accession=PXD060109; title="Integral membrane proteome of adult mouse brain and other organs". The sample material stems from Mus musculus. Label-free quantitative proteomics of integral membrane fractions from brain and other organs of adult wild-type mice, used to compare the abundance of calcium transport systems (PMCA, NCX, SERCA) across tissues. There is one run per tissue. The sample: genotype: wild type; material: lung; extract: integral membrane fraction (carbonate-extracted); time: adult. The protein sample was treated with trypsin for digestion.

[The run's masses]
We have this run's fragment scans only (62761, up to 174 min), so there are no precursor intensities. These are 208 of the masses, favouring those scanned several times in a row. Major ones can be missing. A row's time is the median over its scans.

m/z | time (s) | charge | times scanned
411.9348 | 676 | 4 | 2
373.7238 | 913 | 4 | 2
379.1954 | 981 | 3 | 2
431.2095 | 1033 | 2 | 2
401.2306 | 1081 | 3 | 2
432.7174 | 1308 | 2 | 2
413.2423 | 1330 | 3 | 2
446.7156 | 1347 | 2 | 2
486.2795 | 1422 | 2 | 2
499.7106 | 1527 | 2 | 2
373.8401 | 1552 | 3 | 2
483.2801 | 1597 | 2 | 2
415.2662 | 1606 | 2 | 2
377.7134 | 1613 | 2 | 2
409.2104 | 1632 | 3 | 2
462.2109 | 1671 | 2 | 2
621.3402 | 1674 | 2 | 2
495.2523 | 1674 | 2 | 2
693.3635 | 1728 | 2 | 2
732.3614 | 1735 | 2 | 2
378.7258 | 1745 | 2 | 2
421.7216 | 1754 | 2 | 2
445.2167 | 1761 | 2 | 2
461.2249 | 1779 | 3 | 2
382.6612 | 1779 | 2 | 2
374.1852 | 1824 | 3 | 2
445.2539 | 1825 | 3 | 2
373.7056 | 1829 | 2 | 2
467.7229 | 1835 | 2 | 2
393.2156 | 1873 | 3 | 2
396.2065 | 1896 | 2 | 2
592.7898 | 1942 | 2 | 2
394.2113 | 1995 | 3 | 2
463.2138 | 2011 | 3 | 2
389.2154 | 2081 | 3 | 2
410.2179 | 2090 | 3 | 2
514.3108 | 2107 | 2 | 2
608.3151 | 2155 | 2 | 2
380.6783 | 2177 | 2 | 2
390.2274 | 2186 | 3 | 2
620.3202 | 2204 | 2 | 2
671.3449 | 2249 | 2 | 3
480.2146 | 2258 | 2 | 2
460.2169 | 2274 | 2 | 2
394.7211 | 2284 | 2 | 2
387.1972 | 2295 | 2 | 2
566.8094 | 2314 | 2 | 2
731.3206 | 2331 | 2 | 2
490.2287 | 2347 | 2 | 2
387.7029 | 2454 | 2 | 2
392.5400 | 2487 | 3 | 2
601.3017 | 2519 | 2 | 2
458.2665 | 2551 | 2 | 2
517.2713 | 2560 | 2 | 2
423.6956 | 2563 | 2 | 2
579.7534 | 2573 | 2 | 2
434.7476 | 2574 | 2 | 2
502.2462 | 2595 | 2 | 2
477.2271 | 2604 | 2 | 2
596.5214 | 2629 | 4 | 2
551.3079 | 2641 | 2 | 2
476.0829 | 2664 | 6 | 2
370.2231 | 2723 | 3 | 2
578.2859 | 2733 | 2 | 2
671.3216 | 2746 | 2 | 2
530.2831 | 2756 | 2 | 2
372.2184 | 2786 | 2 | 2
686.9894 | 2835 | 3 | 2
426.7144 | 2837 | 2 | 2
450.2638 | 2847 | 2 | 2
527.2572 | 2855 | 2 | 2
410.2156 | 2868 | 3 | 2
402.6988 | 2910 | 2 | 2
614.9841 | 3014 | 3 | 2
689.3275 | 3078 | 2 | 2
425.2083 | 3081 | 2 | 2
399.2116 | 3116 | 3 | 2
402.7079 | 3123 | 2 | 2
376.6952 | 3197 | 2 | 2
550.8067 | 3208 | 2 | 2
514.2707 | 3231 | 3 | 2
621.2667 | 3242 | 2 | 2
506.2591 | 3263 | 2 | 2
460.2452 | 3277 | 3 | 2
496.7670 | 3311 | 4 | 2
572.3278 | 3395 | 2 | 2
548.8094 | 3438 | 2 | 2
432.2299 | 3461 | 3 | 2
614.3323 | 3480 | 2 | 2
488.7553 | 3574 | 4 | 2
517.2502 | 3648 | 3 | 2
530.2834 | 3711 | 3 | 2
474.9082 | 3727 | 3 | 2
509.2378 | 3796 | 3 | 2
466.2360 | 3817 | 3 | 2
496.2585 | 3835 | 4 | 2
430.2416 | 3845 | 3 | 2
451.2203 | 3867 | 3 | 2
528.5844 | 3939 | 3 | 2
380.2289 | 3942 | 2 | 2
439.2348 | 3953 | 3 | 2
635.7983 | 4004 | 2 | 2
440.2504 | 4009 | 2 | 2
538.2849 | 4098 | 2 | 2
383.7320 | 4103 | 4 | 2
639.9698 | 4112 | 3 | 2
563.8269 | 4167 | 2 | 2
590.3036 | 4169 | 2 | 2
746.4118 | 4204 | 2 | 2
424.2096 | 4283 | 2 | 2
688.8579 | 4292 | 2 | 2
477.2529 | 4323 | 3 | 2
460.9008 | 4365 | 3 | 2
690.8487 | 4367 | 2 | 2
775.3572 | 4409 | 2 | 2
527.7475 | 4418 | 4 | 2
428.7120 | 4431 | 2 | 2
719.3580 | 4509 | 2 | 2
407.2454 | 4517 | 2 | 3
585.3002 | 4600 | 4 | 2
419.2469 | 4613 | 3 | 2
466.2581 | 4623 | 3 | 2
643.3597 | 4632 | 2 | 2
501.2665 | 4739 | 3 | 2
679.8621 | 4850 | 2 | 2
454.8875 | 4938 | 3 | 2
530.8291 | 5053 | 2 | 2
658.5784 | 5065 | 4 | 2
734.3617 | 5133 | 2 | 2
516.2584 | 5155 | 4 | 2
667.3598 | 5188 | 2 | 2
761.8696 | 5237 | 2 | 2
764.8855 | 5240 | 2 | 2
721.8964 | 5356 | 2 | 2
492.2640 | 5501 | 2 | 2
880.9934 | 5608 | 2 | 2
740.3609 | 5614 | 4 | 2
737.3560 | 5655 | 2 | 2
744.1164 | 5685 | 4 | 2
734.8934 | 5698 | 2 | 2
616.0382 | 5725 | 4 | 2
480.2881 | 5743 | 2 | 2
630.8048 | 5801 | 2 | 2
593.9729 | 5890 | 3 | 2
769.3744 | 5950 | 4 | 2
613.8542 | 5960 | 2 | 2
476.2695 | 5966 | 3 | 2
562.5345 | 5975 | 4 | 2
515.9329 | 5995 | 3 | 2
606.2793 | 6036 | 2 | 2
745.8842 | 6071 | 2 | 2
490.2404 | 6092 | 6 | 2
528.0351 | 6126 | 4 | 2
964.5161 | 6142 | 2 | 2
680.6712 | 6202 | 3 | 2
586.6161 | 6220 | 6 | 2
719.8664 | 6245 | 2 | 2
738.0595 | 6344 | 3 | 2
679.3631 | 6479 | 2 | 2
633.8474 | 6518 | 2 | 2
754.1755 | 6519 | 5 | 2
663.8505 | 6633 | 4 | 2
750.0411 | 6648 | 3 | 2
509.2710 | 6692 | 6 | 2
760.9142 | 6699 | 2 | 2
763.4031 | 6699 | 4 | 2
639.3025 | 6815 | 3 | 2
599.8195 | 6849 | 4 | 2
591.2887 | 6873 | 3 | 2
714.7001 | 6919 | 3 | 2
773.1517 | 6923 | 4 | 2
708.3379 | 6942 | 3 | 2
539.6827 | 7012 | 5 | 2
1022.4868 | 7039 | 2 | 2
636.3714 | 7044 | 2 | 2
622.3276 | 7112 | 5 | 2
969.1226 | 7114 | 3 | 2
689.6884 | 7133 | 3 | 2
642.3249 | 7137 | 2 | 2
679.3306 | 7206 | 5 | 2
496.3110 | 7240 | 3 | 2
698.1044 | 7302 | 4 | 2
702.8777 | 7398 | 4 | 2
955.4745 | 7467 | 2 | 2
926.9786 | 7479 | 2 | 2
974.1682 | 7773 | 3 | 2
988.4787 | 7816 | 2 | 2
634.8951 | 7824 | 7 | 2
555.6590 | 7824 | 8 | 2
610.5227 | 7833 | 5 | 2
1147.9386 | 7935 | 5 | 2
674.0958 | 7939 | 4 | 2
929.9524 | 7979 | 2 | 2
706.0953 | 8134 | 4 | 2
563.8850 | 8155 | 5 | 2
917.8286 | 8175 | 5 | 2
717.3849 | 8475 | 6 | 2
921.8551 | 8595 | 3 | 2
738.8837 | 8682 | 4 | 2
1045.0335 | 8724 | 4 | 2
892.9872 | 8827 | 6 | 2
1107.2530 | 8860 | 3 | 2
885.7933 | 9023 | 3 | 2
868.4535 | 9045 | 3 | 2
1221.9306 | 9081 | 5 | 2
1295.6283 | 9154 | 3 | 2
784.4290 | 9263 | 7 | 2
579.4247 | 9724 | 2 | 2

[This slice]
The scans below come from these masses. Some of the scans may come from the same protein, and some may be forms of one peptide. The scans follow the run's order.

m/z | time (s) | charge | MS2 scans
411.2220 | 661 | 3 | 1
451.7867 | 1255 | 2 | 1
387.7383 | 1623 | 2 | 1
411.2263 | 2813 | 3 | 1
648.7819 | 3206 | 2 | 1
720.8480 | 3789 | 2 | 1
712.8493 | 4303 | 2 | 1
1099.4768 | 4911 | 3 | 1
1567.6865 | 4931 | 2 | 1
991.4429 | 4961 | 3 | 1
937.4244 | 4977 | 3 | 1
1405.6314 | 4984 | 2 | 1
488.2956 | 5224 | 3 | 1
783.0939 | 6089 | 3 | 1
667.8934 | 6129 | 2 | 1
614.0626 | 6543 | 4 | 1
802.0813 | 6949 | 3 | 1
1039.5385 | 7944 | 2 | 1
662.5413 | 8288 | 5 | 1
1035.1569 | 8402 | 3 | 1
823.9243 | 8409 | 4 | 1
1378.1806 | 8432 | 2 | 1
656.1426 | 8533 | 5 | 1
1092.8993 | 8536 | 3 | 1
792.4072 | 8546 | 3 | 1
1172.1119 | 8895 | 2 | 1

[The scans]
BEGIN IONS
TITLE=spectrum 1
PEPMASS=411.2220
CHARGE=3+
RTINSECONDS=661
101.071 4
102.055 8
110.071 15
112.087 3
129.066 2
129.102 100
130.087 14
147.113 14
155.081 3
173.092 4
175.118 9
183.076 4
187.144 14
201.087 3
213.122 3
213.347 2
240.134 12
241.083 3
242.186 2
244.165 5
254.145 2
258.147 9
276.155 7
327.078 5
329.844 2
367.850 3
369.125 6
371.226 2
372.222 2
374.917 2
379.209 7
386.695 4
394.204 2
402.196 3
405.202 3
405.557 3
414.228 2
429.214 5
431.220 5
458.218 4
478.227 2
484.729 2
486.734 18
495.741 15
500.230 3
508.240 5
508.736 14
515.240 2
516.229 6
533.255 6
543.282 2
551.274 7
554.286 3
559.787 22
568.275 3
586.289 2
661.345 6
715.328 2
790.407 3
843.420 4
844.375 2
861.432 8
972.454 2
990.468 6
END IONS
Interpreted peaks: y1 +K (147.113), y2 +E (276.155), y3 +E (405.202), y4 +Q (533.255), y5 +K (661.345), y7 +AE (861.432), y7²⁺ (431.220), y8 +E (990.468), y8²⁺ (495.741), y9²⁺ +K (559.787), b2 +LK (242.186), b3 +E (371.226), b7²⁺ (414.228), b9²⁺ +EE (543.282), y1-H2O (129.102), y1-NH3 (130.087), y2-H2O (258.147), y4-H2O (515.240), y4-NH3 (516.229), y6-H2O²⁺ (386.695), y7-H2O (843.420), y8-H2O (972.454), y8-H2O²⁺ (486.734), y9-NH3²⁺ (551.274), b4-NH3²⁺ (213.122), b5-NH3 (554.286), imm. Q (101.071), imm. E (102.055)
Sequence: LKEAEKQEEK 99%

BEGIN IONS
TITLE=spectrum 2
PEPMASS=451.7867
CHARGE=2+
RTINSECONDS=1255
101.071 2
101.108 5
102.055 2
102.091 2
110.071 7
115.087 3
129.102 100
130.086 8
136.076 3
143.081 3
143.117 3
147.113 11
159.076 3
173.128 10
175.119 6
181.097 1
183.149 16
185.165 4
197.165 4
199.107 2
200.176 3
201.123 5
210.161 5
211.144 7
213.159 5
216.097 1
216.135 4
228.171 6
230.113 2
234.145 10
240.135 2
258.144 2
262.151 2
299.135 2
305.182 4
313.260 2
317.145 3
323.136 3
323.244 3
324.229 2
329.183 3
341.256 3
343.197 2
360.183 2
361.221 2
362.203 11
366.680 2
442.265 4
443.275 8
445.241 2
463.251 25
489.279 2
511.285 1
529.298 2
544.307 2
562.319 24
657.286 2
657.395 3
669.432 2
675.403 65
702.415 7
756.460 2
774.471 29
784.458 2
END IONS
Interpreted peaks: y1 +K (147.113), y2 +S (234.145), y3 +A (305.182), y4 +G (362.203), y5 +T (463.251), y6 +V (562.319), y7 +I (675.403), y8 +V (774.471), b2 +KV (228.171), b3 +I (341.256), b7 (669.432), b8 +S (756.460), y1-H2O (129.102), y1-NH3 (130.086), y2-H2O (216.135), y5-H2O (445.241), y6-H2O (544.307), y7-H2O (657.395), b2-H2O (210.161), b2-NH3 (211.144), b3-H2O (323.244), b3-NH3 (324.229), a1 (101.108), a2 (200.176), a3 (313.260), p-NH3²⁺ (443.275), TG internal (159.076), VT-CO internal (173.128), VI-CO internal (185.165), VT internal (201.123), VI internal (213.159), GAS internal (216.097), TGA internal (230.113), VTG-H2O internal (240.135), VTG internal (258.144), TGAS internal (317.145), VTGA internal (329.183)
Sequence: KVIVTGASK 99%

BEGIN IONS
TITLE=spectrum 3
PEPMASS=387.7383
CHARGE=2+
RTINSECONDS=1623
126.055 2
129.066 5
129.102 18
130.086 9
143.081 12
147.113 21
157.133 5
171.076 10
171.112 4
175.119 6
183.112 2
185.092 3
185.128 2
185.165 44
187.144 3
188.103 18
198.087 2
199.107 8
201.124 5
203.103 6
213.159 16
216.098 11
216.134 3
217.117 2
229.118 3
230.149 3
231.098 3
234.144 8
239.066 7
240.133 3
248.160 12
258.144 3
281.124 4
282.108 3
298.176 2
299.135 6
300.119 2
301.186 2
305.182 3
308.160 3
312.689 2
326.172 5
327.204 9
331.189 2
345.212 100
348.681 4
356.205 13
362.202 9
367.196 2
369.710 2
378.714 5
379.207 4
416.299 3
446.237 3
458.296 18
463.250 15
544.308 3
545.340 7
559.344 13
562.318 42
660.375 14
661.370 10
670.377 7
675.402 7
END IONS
Against scan 2, this peptide measures about 128.10 Da lighter. The peaks in common include that scan's y1, y2, y3, y4, y5, y6 and y7. Shifted by that mass: that scan's b3 to 213.159 (b2 here).
Interpreted peaks: y1 +K (147.113), y2 +S (234.144), y3 +A (305.182), y4 +G (362.202), y5 +T (463.250), y6 +V (562.318), y7 +I (675.402), b2 +VI (213.159), y1-H2O (129.102), y1-NH3 (130.086), y2-H2O (216.134), y2-NH3 (217.117), y6-H2O (544.308), a2 (185.165), GAS-H2O internal (198.087), GAS internal (216.098), VTG-H2O internal (240.133), VTG internal (258.144)
Sequence: VIVTGASK 99%

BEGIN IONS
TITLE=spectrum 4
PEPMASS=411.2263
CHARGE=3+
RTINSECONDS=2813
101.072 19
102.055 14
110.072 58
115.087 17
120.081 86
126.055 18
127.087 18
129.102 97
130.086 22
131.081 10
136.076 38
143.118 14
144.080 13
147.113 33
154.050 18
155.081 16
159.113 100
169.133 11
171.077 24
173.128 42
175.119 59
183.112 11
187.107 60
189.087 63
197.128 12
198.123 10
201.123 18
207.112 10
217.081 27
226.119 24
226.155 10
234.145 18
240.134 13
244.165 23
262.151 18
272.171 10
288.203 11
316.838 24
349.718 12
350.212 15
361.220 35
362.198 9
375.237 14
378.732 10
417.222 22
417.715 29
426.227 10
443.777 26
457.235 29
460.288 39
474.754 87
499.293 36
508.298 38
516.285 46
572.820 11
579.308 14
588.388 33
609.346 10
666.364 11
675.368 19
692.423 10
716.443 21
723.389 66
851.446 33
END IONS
Interpreted peaks: y1 +R (175.119), y2 +S (262.151), y3 +V (361.220), y4 +V (460.288), y5 +K (588.388), y6 +Q (716.443), y8²⁺ +GL (443.777), y9²⁺ +E (508.298), y10²⁺ +E (572.820), b2 +SE (217.081), y6-H2O²⁺ (349.718), y6-NH3²⁺ (350.212), y9-H2O²⁺ (499.293), a2 (189.087), imm. Q (101.072), imm. E (102.055)
Sequence: SEEGLQKVVSR 99%
Likely co-fragmented peptide: SVVPQGGPHSLR (3+), giving b2 (187.107), y2 (288.203), y3 (375.237), y5 (609.346), y6 (666.364), y7 (723.389), y8 (851.446)

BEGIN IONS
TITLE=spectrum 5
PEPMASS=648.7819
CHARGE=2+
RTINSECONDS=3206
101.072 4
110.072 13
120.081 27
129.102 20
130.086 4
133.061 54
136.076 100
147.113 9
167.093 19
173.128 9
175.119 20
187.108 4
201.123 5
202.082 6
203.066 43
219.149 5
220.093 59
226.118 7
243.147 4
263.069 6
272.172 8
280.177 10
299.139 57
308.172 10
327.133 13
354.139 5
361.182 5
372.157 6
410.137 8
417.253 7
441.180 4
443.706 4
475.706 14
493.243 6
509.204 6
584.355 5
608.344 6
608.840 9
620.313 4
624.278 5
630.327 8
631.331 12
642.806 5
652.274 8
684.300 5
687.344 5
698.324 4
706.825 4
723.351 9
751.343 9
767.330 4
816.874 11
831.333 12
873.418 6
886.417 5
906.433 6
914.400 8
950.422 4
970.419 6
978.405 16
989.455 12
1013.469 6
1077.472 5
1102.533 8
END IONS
Interpreted peaks: y1 +N (133.061), y2 +S (220.093), y8 (970.419), b2 +YY (327.133), b3 +N (441.180), b5 +KD (684.300), b6 +M[Oxidation] (831.333), b7 +F (978.405), b8 +V (1077.472), y2-H2O (202.082), y2-NH3 (203.066), y8-CH4SO (906.433), b7-CH4SO (914.400), b8-CH4SO (1013.469), a2 (299.139), VS internal (187.108), NK internal (243.147), DM[Oxidation] internal (263.069), DM[Oxidation]F internal (410.137), DM[Oxidation]FV internal (509.204), imm. F (120.081), imm. Y (136.076)
Sequence: YYNKDM[Oxidation]FVSN 99%

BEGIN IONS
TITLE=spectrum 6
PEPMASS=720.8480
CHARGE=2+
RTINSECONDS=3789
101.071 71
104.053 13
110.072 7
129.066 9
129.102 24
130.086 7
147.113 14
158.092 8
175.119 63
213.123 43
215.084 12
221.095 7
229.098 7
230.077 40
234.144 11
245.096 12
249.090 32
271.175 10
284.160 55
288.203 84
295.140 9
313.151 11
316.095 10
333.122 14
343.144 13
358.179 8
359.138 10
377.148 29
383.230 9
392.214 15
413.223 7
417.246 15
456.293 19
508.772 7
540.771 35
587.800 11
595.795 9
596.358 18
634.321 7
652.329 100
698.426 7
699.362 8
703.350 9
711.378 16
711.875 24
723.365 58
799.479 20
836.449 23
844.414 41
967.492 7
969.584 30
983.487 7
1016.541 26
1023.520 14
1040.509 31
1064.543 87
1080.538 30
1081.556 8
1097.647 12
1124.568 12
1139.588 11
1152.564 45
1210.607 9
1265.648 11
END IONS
Interpreted peaks: y1 +K (147.113), y2 +S (234.144), y4 +SA (392.214), y6 +PY (652.329), y7 +A (723.365), y8 +I (836.449), y9 +M (967.492), y10 +P (1064.543), b2 +M[Oxidation]T (249.090), b3 +Q (377.148), y1-H2O (129.102), y1-NH3 (130.086), y6-H2O (634.321), y11-H2O²⁺ (587.800), b3-CH4SO (313.151), b3-H2O (359.138), a2 (221.095), PMIA internal (413.223), imm. Q (101.071), imm. M (104.053)
Sequence: M[Oxidation]TQPMIAPYSASK 60%; else MTQPM[Oxidation]IAPYSASK 40%

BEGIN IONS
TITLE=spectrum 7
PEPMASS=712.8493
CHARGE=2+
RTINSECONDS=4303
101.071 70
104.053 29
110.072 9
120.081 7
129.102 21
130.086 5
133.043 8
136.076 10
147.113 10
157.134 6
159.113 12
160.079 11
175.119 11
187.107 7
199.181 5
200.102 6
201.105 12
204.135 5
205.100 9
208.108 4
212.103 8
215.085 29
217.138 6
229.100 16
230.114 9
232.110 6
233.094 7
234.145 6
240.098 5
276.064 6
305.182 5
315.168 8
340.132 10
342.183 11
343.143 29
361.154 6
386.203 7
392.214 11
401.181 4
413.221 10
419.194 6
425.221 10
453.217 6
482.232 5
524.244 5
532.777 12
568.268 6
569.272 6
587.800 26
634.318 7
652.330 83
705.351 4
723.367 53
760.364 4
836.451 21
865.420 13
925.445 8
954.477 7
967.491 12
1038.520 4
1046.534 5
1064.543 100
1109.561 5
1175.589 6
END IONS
Interpreted peaks: y1 +K (147.113), y2 +S (234.145), y3 +A (305.182), y4 +S (392.214), y6 +PY (652.330), y7 +A (723.367), y8 +I (836.451), y9 +M (967.491), y10 +P (1064.543), y10²⁺ (532.777), b2 +MT (233.094), b3 +Q (361.154), y1-H2O (129.102), y1-NH3 (130.086), y6-H2O (634.318), y7-H2O (705.351), y10-H2O (1046.534), y11-H2O²⁺ (587.800), b2-H2O (215.085), b3-H2O (343.143), a2 (205.100), PM-CO internal (201.105), TQ-H2O internal (212.103), PM internal (229.100), TQ internal (230.114), PMI internal (342.183), PMIA internal (413.221), APYS internal (419.194), imm. Q (101.071), imm. M (104.053), imm. Y (136.076)
Sequence: MTQPMIAPYSASK 99%

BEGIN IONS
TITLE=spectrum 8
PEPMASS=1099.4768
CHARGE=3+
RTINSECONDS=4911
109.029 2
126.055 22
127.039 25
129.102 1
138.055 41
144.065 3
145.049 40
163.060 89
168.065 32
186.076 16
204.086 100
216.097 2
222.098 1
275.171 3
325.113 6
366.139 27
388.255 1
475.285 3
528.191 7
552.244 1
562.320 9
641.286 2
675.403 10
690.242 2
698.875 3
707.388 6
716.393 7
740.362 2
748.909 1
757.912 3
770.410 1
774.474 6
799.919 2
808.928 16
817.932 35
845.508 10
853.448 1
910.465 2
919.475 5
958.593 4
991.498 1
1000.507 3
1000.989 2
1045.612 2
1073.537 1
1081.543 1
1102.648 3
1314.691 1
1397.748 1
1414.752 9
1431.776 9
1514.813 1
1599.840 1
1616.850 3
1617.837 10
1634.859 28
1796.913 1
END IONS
Interpreted peaks: y3 +AGK (275.171), y4 +L (388.255), y5 +S (475.285), y6 +S (562.320), y7 +I (675.403), y8 +V (774.474), y9 +A (845.508), y10 +I (958.593), y12 +GS (1102.648), b2 +QS (216.097), y1-H2O (129.102), b7-NH3 (641.286), b8-NH3 (740.362), b9-NH3 (853.448), ox HexNAc fragment (138.055), ox HexNAc fragment (144.065), ox HexNAc-2H2O (168.065), ox HexNAc-H2O (186.076), ox HexNAc (204.086), ox HexHexNAc (366.139), ox Hex2HexNAc (528.191), Y0²⁺ (716.393), Y1²⁺ (817.932), Y2²⁺ (919.475), Y3²⁺ (1000.507), Y0 (1431.776), Y1 (1634.859)
Sequence: QSN[Glycan:HexNAc2Hex9]GSIAVISSLAGK 90%

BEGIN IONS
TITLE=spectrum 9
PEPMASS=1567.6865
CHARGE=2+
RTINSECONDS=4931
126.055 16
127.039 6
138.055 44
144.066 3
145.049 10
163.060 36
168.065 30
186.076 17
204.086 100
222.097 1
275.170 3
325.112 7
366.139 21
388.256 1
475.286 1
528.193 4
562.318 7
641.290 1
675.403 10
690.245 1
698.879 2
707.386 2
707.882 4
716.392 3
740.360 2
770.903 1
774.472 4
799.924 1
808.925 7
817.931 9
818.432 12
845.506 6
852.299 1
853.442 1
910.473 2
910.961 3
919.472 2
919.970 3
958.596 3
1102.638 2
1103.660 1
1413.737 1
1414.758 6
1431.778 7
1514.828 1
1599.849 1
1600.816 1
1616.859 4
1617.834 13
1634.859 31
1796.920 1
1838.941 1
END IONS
Interpreted peaks: y3 +AGK (275.170), y4 +L (388.256), y5 +S (475.286), y6 +S (562.318), y7 +I (675.403), y8 +V (774.472), y9 +A (845.506), y10 +I (958.596), y12 +GS (1102.638), b7-NH3 (641.290), b8-NH3 (740.360), b9-NH3 (853.442), ox HexNAc fragment (138.055), ox HexNAc fragment (144.066), ox HexNAc-2H2O (168.065), ox HexNAc-H2O (186.076), ox HexNAc (204.086), ox HexHexNAc (366.139), ox Hex2HexNAc (528.193), Y0²⁺ (716.392), Y1²⁺ (817.931), Y2²⁺ (919.472), Y0 (1431.778), Y1 (1634.859), Y1²⁺ iso1 (818.432), Y2²⁺ iso1 (919.970)
Sequence: QSN[Glycan:HexNAc2Hex8]GSIAVISSLAGK 90%

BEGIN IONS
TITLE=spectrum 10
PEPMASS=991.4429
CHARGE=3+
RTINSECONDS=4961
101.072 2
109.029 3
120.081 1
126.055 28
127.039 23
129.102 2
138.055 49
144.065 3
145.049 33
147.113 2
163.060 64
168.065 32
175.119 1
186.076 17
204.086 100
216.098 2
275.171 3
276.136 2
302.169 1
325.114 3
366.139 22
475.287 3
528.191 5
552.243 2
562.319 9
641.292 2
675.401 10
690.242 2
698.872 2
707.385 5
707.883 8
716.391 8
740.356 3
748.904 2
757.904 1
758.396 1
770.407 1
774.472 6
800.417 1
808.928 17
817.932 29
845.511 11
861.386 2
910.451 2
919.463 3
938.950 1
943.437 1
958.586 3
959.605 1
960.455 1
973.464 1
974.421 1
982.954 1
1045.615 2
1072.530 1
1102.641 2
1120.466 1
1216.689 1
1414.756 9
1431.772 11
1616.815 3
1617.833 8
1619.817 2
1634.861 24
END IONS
Interpreted peaks: y1 +K (147.113), y3 +AG (275.171), y5 +SL (475.287), y6 +S (562.319), y7 +I (675.401), y8 +V (774.472), y9 +A (845.511), y10 +I (958.586), y11 +S (1045.615), y12 +G (1102.641), y13 +N (1216.689), b2 +QS (216.098), y1-H2O (129.102), b7-NH3 (641.292), b8-NH3 (740.356), a1 (101.072), ox HexNAc fragment (138.055), ox HexNAc fragment (144.065), ox HexNAc-2H2O (168.065), ox HexNAc-H2O (186.076), ox HexNAc (204.086), ox HexHexNAc (366.139), ox Hex2HexNAc (528.191), Y0²⁺ (716.391), Y1²⁺ (817.932), Y2²⁺ (919.463), Y0 (1431.772), Y1 (1634.861)
Sequence: QSN[Glycan:HexNAc2Hex7]GSIAVISSLAGK 90%

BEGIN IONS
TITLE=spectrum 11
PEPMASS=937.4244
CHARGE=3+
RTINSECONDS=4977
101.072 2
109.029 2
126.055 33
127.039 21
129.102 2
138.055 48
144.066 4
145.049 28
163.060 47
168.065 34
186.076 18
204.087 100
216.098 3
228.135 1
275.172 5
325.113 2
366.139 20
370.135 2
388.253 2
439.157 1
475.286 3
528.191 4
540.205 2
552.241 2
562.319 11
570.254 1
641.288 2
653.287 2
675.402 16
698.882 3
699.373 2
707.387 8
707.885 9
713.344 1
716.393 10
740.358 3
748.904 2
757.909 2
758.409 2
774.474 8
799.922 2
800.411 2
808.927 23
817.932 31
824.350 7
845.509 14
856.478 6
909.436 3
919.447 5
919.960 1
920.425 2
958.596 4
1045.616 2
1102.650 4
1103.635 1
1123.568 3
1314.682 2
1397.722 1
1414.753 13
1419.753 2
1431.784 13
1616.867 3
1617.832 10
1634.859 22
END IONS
Interpreted peaks: y3 +AGK (275.172), y4 +L (388.253), y5 +S (475.286), y6 +S (562.319), y7 +I (675.402), y8 +V (774.474), y9 +A (845.509), y10 +I (958.596), y11 +S (1045.616), y12 +G (1102.650), b2 +QS (216.098), y1-H2O (129.102), b4-NH3 (370.135), b6-NH3 (570.254), b7-NH3 (641.288), b8-NH3 (740.358), a1 (101.072), ox HexNAc fragment (138.055), ox HexNAc fragment (144.066), ox HexNAc-2H2O (168.065), ox HexNAc-H2O (186.076), ox HexNAc (204.087), ox HexHexNAc (366.139), ox Hex2HexNAc (528.191), Y0²⁺ (716.393), Y1²⁺ (817.932), Y0 (1431.784), Y1 (1634.859)
Sequence: QSN[Glycan:HexNAc2Hex6]GSIAVISSLAGK 90%

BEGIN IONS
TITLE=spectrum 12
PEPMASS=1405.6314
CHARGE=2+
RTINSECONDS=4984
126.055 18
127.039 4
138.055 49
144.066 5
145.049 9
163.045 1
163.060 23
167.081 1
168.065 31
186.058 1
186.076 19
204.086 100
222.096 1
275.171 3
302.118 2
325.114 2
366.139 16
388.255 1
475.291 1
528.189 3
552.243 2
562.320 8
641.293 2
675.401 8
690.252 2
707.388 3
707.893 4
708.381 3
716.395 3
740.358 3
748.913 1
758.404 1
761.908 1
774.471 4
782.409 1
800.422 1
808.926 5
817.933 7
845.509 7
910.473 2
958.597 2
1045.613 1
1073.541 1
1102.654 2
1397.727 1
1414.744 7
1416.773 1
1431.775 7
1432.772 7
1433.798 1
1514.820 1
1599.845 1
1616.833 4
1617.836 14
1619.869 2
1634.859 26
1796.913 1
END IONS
Interpreted peaks: y3 +AGK (275.171), y4 +L (388.255), y5 +S (475.291), y6 +S (562.320), y7 +I (675.401), y8 +V (774.471), y9 +A (845.509), y10 +I (958.597), y11 +S (1045.613), y12 +G (1102.654), b7-NH3 (641.293), b8-NH3 (740.358), ox HexNAc fragment (138.055), ox HexNAc fragment (144.066), ox HexNAc-2H2O (168.065), ox HexNAc-H2O (186.076), ox HexNAc (204.086), ox HexHexNAc (366.139), ox Hex2HexNAc (528.189), Y0²⁺ (716.395), Y1²⁺ (817.933), Y0 (1431.775), Y1 (1634.859), Y0 iso1 (1432.772)
Sequence: QSN[Glycan:HexNAc2Hex6]GSIAVISSLAGK 90%

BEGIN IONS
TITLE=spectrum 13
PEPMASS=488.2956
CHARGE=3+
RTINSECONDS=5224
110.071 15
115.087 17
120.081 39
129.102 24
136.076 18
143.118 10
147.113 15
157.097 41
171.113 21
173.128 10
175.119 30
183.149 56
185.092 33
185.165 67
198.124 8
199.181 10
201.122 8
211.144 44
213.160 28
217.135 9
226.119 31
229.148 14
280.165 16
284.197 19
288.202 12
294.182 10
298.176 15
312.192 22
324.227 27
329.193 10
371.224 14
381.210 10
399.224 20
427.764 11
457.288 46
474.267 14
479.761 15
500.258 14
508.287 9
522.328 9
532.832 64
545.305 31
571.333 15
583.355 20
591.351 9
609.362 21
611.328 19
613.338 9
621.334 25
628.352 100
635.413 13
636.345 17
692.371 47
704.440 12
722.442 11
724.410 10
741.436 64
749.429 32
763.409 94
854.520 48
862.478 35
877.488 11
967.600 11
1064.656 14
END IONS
Interpreted peaks: y1 +K (147.113), y4 +PGR (457.288), y4²⁺ (229.148), y5 +N (571.333), y6 +G (628.352), y7 +L (741.436), y7²⁺ (371.224), y8 +L (854.520), y8²⁺ (427.764), y9 +I (967.600), y10 +P (1064.656), y10²⁺ (532.832), y11²⁺ +T (583.355), b2 +SP (185.092), b3 +L (298.176), b4 +T (399.224), b6 +PI (609.362), b7 +L (722.442), y1-H2O (129.102), y6-NH3 (611.328), y7-NH3 (724.410), b3-H2O (280.165), b4-H2O (381.210), b6-H2O (591.351), b7-H2O (704.440), a2 (157.097), LG-CO internal (143.118), LG internal (171.113), PL-CO internal (183.149), PL internal (211.144), LLG internal (284.197), PLT-H2O internal (294.182), PLT internal (312.192), PIL internal (324.227), PLTPI internal (522.328), PLTPIL internal (635.413)
Sequence: SPLTPILLGNPGRK 99%

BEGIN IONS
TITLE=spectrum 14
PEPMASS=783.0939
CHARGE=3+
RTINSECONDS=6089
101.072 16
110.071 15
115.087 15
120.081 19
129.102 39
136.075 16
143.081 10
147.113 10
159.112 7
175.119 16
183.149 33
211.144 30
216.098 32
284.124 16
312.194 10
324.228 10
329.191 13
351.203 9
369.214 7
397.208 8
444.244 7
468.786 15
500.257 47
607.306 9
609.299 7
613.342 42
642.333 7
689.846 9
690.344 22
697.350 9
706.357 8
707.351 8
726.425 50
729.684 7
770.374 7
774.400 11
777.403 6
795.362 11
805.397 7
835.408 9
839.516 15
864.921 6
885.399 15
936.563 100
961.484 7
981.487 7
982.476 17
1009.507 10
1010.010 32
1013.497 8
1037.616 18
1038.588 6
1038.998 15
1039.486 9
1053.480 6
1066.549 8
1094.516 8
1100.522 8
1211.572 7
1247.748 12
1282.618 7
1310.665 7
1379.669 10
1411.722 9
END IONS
Interpreted peaks: y1 +R (175.119), y3 +PG (329.191), y5 +GN (500.257), y6 +L (613.342), y7 +L (726.425), y8 +I (839.516), y9 +P (936.563), y9²⁺ (468.786), y10 +T (1037.616), y12 +PL (1247.748), b4 (444.244), b5 +Y (607.306), b6 +Y (770.374), b7 +D (885.399), b8 +K (1013.497), b9 +S (1100.522), b11 +PL (1310.665), b12 +T (1411.722), b12²⁺ (706.357), b12-H2O²⁺ (697.350), PL-CO internal (183.149), PL internal (211.144), PLT internal (312.194), PIL internal (324.228), imm. Y (136.075)
Sequence: KSEVYYDKSPLTPILLGNPGR 99%

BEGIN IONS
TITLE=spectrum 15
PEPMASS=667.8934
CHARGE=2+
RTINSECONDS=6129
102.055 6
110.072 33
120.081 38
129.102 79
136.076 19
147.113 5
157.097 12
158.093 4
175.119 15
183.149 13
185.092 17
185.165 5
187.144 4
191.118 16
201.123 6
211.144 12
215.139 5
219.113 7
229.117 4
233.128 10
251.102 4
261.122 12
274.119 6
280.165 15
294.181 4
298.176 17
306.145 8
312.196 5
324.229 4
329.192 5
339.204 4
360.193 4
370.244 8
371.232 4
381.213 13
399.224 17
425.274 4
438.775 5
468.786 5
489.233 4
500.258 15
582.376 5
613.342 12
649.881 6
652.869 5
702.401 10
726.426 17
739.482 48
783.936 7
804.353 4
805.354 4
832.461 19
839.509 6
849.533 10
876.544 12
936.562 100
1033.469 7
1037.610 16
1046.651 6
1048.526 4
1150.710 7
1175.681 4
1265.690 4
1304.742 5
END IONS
Relative to scan 13, this peptide measures about 128.09 Da lighter. Recurring here: that scan's b2, b3 and b4. Moved by the same mass: that scan's y4 to 329.192 (y3 here), y6 to 500.258 (y5 here), y7 to 613.342 (y6 here), y8 to 726.426 (y7 here), y9 to 839.509 (y8 here).
Interpreted peaks: y1 +R (175.119), y3 +PG (329.192), y5 +GN (500.258), y6 +L (613.342), y7 +L (726.426), y8 +I (839.509), y9 +P (936.562), y9²⁺ (468.786), y10 +T (1037.610), b2 +SP (185.092), b3 +L (298.176), b4 +T (399.224), y1-NH3 (158.093), b3-H2O (280.165), b4-H2O (381.213), a2 (157.097), a4 (371.232), PIL internal (324.229), LTPI internal (425.274)
Sequence: SPLTPILLGNPGR 99%

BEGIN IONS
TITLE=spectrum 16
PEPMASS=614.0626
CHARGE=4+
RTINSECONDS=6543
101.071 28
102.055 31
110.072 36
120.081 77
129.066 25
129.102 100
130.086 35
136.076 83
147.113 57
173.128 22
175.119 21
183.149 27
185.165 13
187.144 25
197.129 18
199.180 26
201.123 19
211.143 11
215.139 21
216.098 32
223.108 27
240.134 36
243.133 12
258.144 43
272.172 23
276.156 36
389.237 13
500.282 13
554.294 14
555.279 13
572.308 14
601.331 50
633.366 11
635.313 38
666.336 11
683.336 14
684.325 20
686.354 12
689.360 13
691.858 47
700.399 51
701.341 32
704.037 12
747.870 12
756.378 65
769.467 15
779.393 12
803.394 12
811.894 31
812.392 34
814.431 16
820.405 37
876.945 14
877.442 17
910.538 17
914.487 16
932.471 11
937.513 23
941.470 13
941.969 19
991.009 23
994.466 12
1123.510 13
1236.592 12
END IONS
Interpreted peaks: y1 +K (147.113), y2 +E (276.156), y3 +I (389.237), y5 +NY (666.336), y10²⁺ (635.313), y11²⁺ +L (691.858), y12²⁺ +E (756.378), y13²⁺ +Q (820.405), y14²⁺ +L (876.945), y15²⁺ +E (941.470), y16²⁺ +V (991.009), b2 +TN (216.098), b5 +EKV (572.308), b6 +E (701.341), b7 +L (814.431), y1-H2O (129.102), y1-NH3 (130.086), y2-H2O (258.144), y12-NH3²⁺ (747.870), y13-NH3²⁺ (811.894), y15-H2O²⁺ (932.471), b5-H2O (554.294), b5-NH3 (555.279), b6-H2O (683.336), b6-NH3 (684.325), EL-CO internal (215.139), EL internal (243.133), imm. Q (101.071), imm. E (102.055), imm. F (120.081), imm. Y (136.076), y13-NH3²⁺ iso1 (812.392), y14²⁺ iso1 (877.442), y15²⁺ iso1 (941.969)
Sequence: TNEKVELQELNDRFANYIEK 99%
Likely co-fragmented peptide: LLGNQATFSPIVTVEPR (3+), giving y1 (175.119), y2 (272.172), y4 (500.282), y5 (601.331), y6 (700.399), y8 (910.538)

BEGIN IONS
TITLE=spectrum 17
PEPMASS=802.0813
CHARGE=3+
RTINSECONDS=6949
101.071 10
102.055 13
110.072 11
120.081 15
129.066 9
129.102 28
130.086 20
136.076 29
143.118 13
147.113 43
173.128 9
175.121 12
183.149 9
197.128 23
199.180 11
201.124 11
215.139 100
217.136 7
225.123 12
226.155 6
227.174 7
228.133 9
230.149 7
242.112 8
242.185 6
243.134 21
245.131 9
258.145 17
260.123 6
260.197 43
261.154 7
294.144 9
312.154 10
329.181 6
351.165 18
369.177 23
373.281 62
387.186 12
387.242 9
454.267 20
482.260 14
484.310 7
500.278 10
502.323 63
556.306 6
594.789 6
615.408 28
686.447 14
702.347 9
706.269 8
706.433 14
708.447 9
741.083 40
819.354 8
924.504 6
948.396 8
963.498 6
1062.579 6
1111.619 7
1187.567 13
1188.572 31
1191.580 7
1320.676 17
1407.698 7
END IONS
Interpreted peaks: y1 +K (147.113), y2 +I (260.197), y3 +I (373.281), y4 +E (502.323), y5 +L (615.408), y6 +A (686.447), y11 (1320.676), y12 +S (1407.698), b2 +EI (243.134), b4 +SG (387.186), b5 +I (500.278), y1-H2O (129.102), y1-NH3 (130.086), y2-H2O (242.185), y4-H2O (484.310), b2-H2O (225.123), b3-H2O (312.154), b4-H2O (369.177), b5-H2O (482.260), a1 (102.055), a2 (215.139), IS-CO internal (173.128), II-CO internal (199.180), IS internal (201.124), PK internal (226.155), II internal (227.174), IN internal (228.133), KE-CO internal (230.149), KE internal (258.145), PKEEC[Trioxidation]A internal (706.269), imm. Q (101.071)
Sequence: EISGIINAQASPKEEC[Trioxidation]ALEIIK 85%

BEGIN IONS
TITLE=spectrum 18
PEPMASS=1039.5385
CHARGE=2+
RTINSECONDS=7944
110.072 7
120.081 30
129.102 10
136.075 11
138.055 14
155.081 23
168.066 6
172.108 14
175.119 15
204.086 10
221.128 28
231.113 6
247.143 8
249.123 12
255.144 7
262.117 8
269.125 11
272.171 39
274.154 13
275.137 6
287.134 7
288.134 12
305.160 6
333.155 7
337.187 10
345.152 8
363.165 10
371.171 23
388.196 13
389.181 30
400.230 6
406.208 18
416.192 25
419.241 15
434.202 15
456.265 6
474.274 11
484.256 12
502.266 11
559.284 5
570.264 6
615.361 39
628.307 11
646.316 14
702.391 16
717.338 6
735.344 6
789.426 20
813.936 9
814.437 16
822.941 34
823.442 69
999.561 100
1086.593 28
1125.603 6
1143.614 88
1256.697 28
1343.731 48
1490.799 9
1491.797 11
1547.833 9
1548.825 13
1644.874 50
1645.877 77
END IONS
Interpreted peaks: y1 +R (175.119), y2 +P (272.171), y3 +F (419.241), y5 +PV (615.361), y6 +S (702.391), y7 +S (789.426), y9 +PL (999.561), y10 +S (1086.593), y11 +G (1143.614), y12 +L (1256.697), y13 +S (1343.731), y14 +F (1490.799), y15 +G (1547.833), y16 +P (1644.874), y16²⁺ (822.941), b2 +TF (249.123), b4 +GG (363.165), b5 +A (434.202), b8 +PGF (735.344), y2-NH3 (255.144), y11-H2O (1125.603), y16-H2O²⁺ (813.936), b2-H2O (231.113), b3-H2O (288.134), b4-H2O (345.152), b5-H2O (416.192), b7-H2O (570.264), b8-H2O (717.338), a2 (221.128), a5 (406.208), PG internal (155.081), VF internal (247.143), FGG internal (262.117), FGGA internal (333.155), PGFS internal (389.181), PGFSL internal (502.266), PGFSLG internal (559.284), imm. F (120.081), y16-H2O²⁺ iso1 (814.437), y14 iso1 (1491.797), y15 iso1 (1548.825), y16 iso1 (1645.877)
Sequence: TFGGAPGFSLGSPLSSPVFPR 99%

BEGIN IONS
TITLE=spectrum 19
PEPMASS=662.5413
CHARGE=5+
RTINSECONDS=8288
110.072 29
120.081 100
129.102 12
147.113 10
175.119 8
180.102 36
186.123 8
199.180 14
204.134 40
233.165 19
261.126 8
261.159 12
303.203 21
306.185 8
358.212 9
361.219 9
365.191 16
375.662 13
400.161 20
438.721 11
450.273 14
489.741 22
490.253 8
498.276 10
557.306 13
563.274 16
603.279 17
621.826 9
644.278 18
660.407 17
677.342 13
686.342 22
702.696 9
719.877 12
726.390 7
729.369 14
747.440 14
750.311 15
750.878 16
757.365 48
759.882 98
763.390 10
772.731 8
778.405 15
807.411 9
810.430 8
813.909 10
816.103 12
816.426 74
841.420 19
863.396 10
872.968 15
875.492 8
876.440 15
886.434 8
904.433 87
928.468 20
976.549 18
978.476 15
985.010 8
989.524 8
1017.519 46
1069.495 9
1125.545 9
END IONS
Interpreted peaks: y1 +R (175.119), y3 +SV (361.219), y4 +H (498.276), y5²⁺ +I (306.185), y6 +D (726.390), y7 +D (841.420), y8 +H (978.476), y8²⁺ (489.741), y9 +F (1125.545), y9²⁺ (563.274), y12²⁺ +LSL (719.877), y13²⁺ +S (763.390), y14²⁺ +T (813.909), y16²⁺ +TQ (928.468), y17²⁺ +I (985.010), y18³⁺ +H (702.696), y20³⁺ +LN (778.405), y21³⁺ +I (816.103), b2 +LM[Oxidation] (261.126), b6 (603.279), b7 +M[Oxidation] (750.311), b8 +L (863.396), LNH internal (365.191), FHD internal (400.161), imm. H (110.072), imm. F (120.081)
Sequence: LM[Oxidation]GGLDM[Oxidation]LILNHITQTSLSLFHDDIHSVR 99%

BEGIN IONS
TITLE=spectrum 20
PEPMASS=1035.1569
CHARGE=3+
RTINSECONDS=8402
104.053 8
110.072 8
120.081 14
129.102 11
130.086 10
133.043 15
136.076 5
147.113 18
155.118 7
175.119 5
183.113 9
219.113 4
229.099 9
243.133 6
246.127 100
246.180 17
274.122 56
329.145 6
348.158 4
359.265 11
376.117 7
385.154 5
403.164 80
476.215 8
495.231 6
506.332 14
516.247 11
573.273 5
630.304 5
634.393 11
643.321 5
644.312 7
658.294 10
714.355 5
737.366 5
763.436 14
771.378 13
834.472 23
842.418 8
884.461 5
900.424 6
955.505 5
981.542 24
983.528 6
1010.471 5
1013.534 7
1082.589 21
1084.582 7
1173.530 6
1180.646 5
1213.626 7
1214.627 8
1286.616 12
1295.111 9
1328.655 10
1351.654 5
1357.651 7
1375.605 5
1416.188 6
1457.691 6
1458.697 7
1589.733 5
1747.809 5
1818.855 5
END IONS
Interpreted peaks: y1 +K (147.113), y2 +V (246.180), y3 +I (359.265), y4 +F (506.332), y5 +Q (634.393), y6 +E (763.436), y7 +A (834.472), y8 +F (981.542), y9 +T (1082.589), y10 +M (1213.626), y11 +D (1328.655), y12 +E (1457.691), b2 +C[Carbamidomethyl]L (274.122), b3 +E (403.164), b4 +L (516.247), b5 +G (573.273), b6 +A (644.312), b10 (1010.471), b11 +Y (1173.530), b12 +I (1286.616), b13 +A (1357.651), y1-H2O (129.102), y1-NH3 (130.086), y16-H2O²⁺ (900.424), b3-H2O (385.154), a1 (133.043), a2 (246.127), FA internal (219.113), LE internal (243.133), AEQ internal (329.145), MED internal (376.117), FAEQ internal (476.215), imm. M (104.053), imm. H (110.072), imm. F (120.081), imm. Y (136.076), y10 iso1 (1214.627), y12 iso1 (1458.697)
Sequence: C[Carbamidomethyl]LELGAASAHYIAGTMEDMTFAEQFIVK 99%

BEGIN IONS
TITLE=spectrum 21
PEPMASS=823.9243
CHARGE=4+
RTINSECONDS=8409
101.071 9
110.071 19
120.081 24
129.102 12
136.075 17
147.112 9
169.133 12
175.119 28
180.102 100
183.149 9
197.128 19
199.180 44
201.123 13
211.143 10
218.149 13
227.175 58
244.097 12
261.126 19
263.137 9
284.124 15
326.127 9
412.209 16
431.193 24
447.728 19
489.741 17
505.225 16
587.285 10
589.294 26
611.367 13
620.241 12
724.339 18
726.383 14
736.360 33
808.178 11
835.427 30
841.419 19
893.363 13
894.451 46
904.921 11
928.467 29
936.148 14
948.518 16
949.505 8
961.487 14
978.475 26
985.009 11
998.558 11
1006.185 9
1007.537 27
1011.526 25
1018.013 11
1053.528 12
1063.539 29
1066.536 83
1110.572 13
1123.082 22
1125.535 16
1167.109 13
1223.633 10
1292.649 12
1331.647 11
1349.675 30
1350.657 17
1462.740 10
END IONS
Compared with scan 19, this peptide measures about 16.00 Da lighter. Recurring here: scan 19's y1, y6, y7, y8, y8²⁺, y9, y16²⁺ and y17²⁺.
Interpreted peaks: y1 +R (175.119), y5 (611.367), y6 +D (726.383), y7 +D (841.419), y8 +H (978.475), y8²⁺ (489.741), y9 +F (1125.535), y16²⁺ (928.467), y17²⁺ +I (985.009), y18²⁺ +H (1053.528), y19²⁺ +N (1110.572), y20²⁺ +L (1167.109), y21²⁺ +I (1223.633), y27³⁺ (1011.526), b2 +LM[Oxidation] (261.126), y7-H2O²⁺ (412.209), b2-CH4SO (197.128), imm. Q (101.071), imm. H (110.071), imm. F (120.081)
Sequence: LM[Oxidation]GGLDMLILNHITQTSLSLFHDDIHSVR 70%; else LMGGLDM[Oxidation]LILNHITQTSLSLFHDDIHSVR 20%

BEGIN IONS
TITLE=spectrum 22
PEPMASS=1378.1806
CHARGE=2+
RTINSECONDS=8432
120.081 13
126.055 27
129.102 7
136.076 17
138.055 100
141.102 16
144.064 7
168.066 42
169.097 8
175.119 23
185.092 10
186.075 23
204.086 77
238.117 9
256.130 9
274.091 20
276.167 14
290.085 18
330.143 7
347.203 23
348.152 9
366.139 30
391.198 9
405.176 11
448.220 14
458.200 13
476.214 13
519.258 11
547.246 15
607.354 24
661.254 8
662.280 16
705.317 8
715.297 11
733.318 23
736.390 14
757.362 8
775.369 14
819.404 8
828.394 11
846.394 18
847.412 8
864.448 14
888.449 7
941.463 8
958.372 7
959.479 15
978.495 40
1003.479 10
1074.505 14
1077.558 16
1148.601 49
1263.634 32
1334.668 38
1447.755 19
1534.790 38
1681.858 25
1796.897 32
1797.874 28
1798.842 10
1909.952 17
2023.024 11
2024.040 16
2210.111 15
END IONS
Interpreted peaks: y1 +R (175.119), y2 +T (276.167), y3 +A (347.203), y5 +FL (607.354), y6 +E (736.390), y7 +Q (864.448), y8 +N (978.495), y9 +V (1077.558), y10 +A (1148.601), y11 +D (1263.634), y12 +A (1334.668), y13 +L (1447.755), y14 +S (1534.790), y15 +F (1681.858), y16 +D (1796.897), y17 +L (1909.952), y18 +L (2023.024), b2 +AP (169.097), b3 +S (256.130), b5 +YG (476.214), b6 +A (547.246), b8 +GE (733.318), b9 +L (846.394), b10 +L (959.479), b11 +D (1074.505), b3-H2O (238.117), b5-H2O (458.200), b8-H2O (715.297), b9-H2O (828.394), b10-H2O (941.463), a2 (141.102), a5 (448.220), a6 (519.258), a8 (705.317), PS internal (185.092), PSY-H2O internal (330.143), PSY internal (348.152), QEF internal (405.176), imm. F (120.081), imm. Y (136.076), y18 iso1 (2024.040)
Sequence: APSYGAGELLDFSLADAVNQEFLATR 99%

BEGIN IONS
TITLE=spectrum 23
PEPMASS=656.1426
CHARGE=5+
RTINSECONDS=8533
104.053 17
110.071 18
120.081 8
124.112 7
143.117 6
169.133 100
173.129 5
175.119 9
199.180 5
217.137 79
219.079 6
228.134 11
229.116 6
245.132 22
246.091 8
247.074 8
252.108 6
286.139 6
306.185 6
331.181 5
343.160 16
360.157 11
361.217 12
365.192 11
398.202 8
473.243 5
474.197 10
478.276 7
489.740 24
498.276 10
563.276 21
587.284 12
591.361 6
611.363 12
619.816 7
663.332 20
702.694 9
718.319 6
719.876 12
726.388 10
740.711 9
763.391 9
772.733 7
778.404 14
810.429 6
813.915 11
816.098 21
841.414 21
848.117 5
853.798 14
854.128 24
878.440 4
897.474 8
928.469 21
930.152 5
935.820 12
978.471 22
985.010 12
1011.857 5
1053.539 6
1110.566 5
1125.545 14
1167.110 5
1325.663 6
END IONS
Against scan 19, this peptide measures about 31.99 Da lighter. Recurring here: that scan's y12²⁺, y13²⁺, y14²⁺, y16²⁺, y17²⁺, y18³⁺, y20³⁺ and y21³⁺. Moved by the same mass: that scan's b7 to 718.319.
Interpreted peaks: y1 +R (175.119), y3 +SV (361.217), y4 +H (498.276), y5 +I (611.363), y5²⁺ (306.185), y6 +D (726.388), y7 +D (841.414), y8 +H (978.471), y8²⁺ (489.740), y9 +F (1125.545), y9²⁺ (563.276), y10²⁺ +L (619.816), y11 +S (1325.663), y11²⁺ (663.332), y12²⁺ +L (719.876), y13²⁺ +S (763.391), y14²⁺ +T (813.915), y16²⁺ +TQ (928.469), y17²⁺ +I (985.010), y18²⁺ +H (1053.539), y18³⁺ (702.694), y19²⁺ +N (1110.566), y19³⁺ (740.711), y20²⁺ +L (1167.110), y20³⁺ (778.404), y21³⁺ +I (816.098), y22³⁺ +L (853.798), y23³⁺ +M (897.474), y24³⁺ +D (935.820), b2 +LM (245.132), b6 (587.284), b7 +M (718.319), a2 (217.137), DM-CO internal (219.079), LN internal (228.134), LD internal (229.116), MGG internal (246.091), DM internal (247.074), NH internal (252.108), GLD internal (286.139), GGLD internal (343.160), LDM internal (360.157), LNH internal (365.192), LDML internal (473.243), ILNH internal (478.276), imm. M (104.053), imm. H (110.071), imm. F (120.081), y22³⁺ iso1 (854.128)
Sequence: LMGGLDMLILNHITQTSLSLFHDDIHSVR 99%

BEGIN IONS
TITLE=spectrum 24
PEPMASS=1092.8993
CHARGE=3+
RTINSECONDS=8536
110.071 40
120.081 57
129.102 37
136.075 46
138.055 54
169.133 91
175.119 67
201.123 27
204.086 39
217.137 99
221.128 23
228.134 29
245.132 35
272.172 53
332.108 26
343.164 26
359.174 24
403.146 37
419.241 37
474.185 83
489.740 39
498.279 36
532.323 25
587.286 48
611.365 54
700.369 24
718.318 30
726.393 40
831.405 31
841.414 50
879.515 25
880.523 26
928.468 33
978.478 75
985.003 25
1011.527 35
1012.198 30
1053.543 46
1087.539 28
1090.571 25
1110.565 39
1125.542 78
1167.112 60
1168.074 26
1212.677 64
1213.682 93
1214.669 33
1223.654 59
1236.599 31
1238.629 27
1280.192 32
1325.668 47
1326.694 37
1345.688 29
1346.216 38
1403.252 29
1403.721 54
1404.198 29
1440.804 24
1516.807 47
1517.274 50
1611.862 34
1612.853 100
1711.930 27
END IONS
Same neutral mass as scan 23, at another charge and at about the same time. The peaks in common include that scan's y8²⁺, y9, y11, y16²⁺, y17²⁺, y18²⁺, y19²⁺ and y20²⁺.
Interpreted peaks: y1 +R (175.119), y4 +HSV (498.279), y5 +I (611.365), y6 +D (726.393), y7 +D (841.414), y8 +H (978.478), y8²⁺ (489.740), y9 +F (1125.542), y10 +L (1238.629), y11 +S (1325.668), y16²⁺ (928.468), y17²⁺ +I (985.003), y18²⁺ +H (1053.543), y19²⁺ +N (1110.565), y20²⁺ +L (1167.112), y21²⁺ +I (1223.654), y22²⁺ +L (1280.192), y23²⁺ +M (1345.688), y27²⁺ (1516.807), b2 +LM (245.132), b4 +GG (359.174), b6 +LD (587.286), b7 +M (718.318), b8 +L (831.405), b19-NH3²⁺ (1011.527), a2 (217.137), SL internal (201.123), LN internal (228.134), GGLD internal (343.164), imm. H (110.071), imm. F (120.081)
Sequence: LMGGLDMLILNHITQTSLSLFHDDIHSVR 99%

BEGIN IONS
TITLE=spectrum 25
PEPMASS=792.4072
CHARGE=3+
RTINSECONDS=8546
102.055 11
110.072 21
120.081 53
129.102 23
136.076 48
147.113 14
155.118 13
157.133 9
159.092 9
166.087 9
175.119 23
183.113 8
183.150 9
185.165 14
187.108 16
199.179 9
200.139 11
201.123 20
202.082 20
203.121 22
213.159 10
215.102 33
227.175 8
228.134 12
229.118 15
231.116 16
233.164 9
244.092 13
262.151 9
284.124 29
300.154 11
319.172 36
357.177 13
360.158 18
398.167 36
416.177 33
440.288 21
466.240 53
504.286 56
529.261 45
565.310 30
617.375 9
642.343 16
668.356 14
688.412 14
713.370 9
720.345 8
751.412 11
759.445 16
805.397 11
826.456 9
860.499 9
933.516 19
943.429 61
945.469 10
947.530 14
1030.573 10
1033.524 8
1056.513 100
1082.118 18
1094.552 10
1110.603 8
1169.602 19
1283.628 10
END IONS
Interpreted peaks: y1 +K (147.113), y4 +PM[Oxidation]L (504.286), y5 +L (617.375), y6 +A (688.412), y7 +A (759.445), y8 +T (860.499), y9 +S (947.530), y10 +M[Oxidation] (1094.552), b2 +VM (231.116), b3 +E (360.158), b6 +VNF (720.345), y1-H2O (129.102), y4-CH4SO (440.288), a2 (203.121), imm. E (102.055), imm. F (120.081), imm. Y (136.076)
Sequence: VMEVNFLSYVVM[Oxidation]STAALPM[Oxidation]LK 99%

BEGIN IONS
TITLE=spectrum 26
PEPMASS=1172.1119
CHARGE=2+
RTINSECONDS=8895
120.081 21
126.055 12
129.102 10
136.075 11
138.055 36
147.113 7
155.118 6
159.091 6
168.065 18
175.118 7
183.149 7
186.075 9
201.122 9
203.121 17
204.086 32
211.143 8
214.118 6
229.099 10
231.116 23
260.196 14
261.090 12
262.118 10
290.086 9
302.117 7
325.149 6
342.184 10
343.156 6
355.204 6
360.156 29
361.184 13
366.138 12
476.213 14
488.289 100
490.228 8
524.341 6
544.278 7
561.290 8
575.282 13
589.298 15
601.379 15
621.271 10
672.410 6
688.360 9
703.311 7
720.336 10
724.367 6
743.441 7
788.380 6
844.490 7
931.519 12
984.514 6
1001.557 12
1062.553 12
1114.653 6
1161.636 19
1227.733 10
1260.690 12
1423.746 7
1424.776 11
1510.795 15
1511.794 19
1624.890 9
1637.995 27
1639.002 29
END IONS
Relative to scan 25, the neutral mass is about 31.99 Da lighter. Shared peaks include that scan's b2, b3, b6 and y1. Shifted by that mass: that scan's y10 to 1062.553.
Interpreted peaks: y1 +K (147.113), y2 +L (260.196), y4 +PM (488.289), y5 +L (601.379), y6 +A (672.410), y7 +A (743.441), y8 +T (844.490), y9 +S (931.519), y10 +M (1062.553), y11 +V (1161.636), y12 +V (1260.690), y13 +Y (1423.746), y14 +S (1510.795), b2 +VM (231.116), b3 +E (360.156), b6 +VNF (720.336), y1-H2O (129.102), b6-NH3 (703.311), a2 (203.121), LP-CO internal (183.149), LS internal (201.122), LP internal (211.143), VN internal (214.118), PM internal (229.099), ME internal (261.090), NF internal (262.118), LPM internal (342.184), VNF internal (361.184), EVNF internal (490.228), imm. F (120.081), imm. Y (136.075), y14 iso1 (1511.794)
Sequence: VMEVNFLSYVVMSTAALPMLK 99%

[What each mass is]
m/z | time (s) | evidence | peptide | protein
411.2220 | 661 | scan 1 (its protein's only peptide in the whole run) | LKEAEKQEEK | Srgap1 (or a close relative) (rests on one peptide)
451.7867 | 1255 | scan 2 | KVIVTGASK | Hsd11b1
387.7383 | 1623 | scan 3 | VIVTGASK | Hsd11b1
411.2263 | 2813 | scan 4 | SEEGLQKVVSR | Hsd11b1
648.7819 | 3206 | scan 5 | YYNKDM[Oxidation]FVSN | Hsd11b1
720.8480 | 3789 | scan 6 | M[Oxidation]TQPMIAPYSASK (site uncertain) | Hsd11b1
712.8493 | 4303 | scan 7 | MTQPMIAPYSASK | Hsd11b1
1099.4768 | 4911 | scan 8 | QSN[Glycan:HexNAc2Hex9]GSIAVISSLAGK | Hsd11b1
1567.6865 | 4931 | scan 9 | QSN[Glycan:HexNAc2Hex8]GSIAVISSLAGK | Hsd11b1
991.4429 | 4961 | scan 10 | QSN[Glycan:HexNAc2Hex7]GSIAVISSLAGK | Hsd11b1
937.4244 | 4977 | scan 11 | QSN[Glycan:HexNAc2Hex6]GSIAVISSLAGK | Hsd11b1
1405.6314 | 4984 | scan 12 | QSN[Glycan:HexNAc2Hex6]GSIAVISSLAGK | Hsd11b1
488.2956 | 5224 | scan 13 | SPLTPILLGNPGRK | Hsd11b1
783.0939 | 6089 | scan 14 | KSEVYYDKSPLTPILLGNPGR | Hsd11b1
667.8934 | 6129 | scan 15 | SPLTPILLGNPGR | Hsd11b1
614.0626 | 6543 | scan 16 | TNEKVELQELNDRFANYIEK | Des
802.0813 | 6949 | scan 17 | EISGIINAQASPKEEC[Trioxidation]ALEIIK | Hsd11b1
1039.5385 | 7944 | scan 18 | TFGGAPGFSLGSPLSSPVFPR | Des
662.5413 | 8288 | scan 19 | LM[Oxidation]GGLDM[Oxidation]LILNHITQTSLSLFHDDIHSVR | Hsd11b1
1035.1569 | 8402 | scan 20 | C[Carbamidomethyl]LELGAASAHYIAGTMEDMTFAEQFIVK | Hsd11b1
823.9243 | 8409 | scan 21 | LM[Oxidation]GGLDMLILNHITQTSLSLFHDDIHSVR (site uncertain) | Hsd11b1
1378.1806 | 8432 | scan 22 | APSYGAGELLDFSLADAVNQEFLATR | Des
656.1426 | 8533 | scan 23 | LMGGLDMLILNHITQTSLSLFHDDIHSVR | Hsd11b1
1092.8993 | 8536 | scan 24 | LMGGLDMLILNHITQTSLSLFHDDIHSVR | Hsd11b1
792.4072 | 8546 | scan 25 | VMEVNFLSYVVM[Oxidation]STAALPM[Oxidation]LK | Hsd11b1
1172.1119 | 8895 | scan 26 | VMEVNFLSYVVMSTAALPMLK | Hsd11b1

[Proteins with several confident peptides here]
- Scans 2, 3, 4, 5, 6, 7, 8, 9, 10, 11, 12, 13, 14, 15, 17, 19, 20, 21, 23, 24, 25 and 26: 13 peptides of 11-beta-hydroxysteroid dehydrogenase 1 (Hsd11b1, P50172). These scans cover residues 36-44, 67-105, 109-137, 139-187, 226-247, 253-274 and 283-292 of its 292 residues.
- Scans 16, 18 and 22: 3 peptides of Desmin (Des, P31001). These scans cover residues 17-37 and 79-124 of its 469 residues.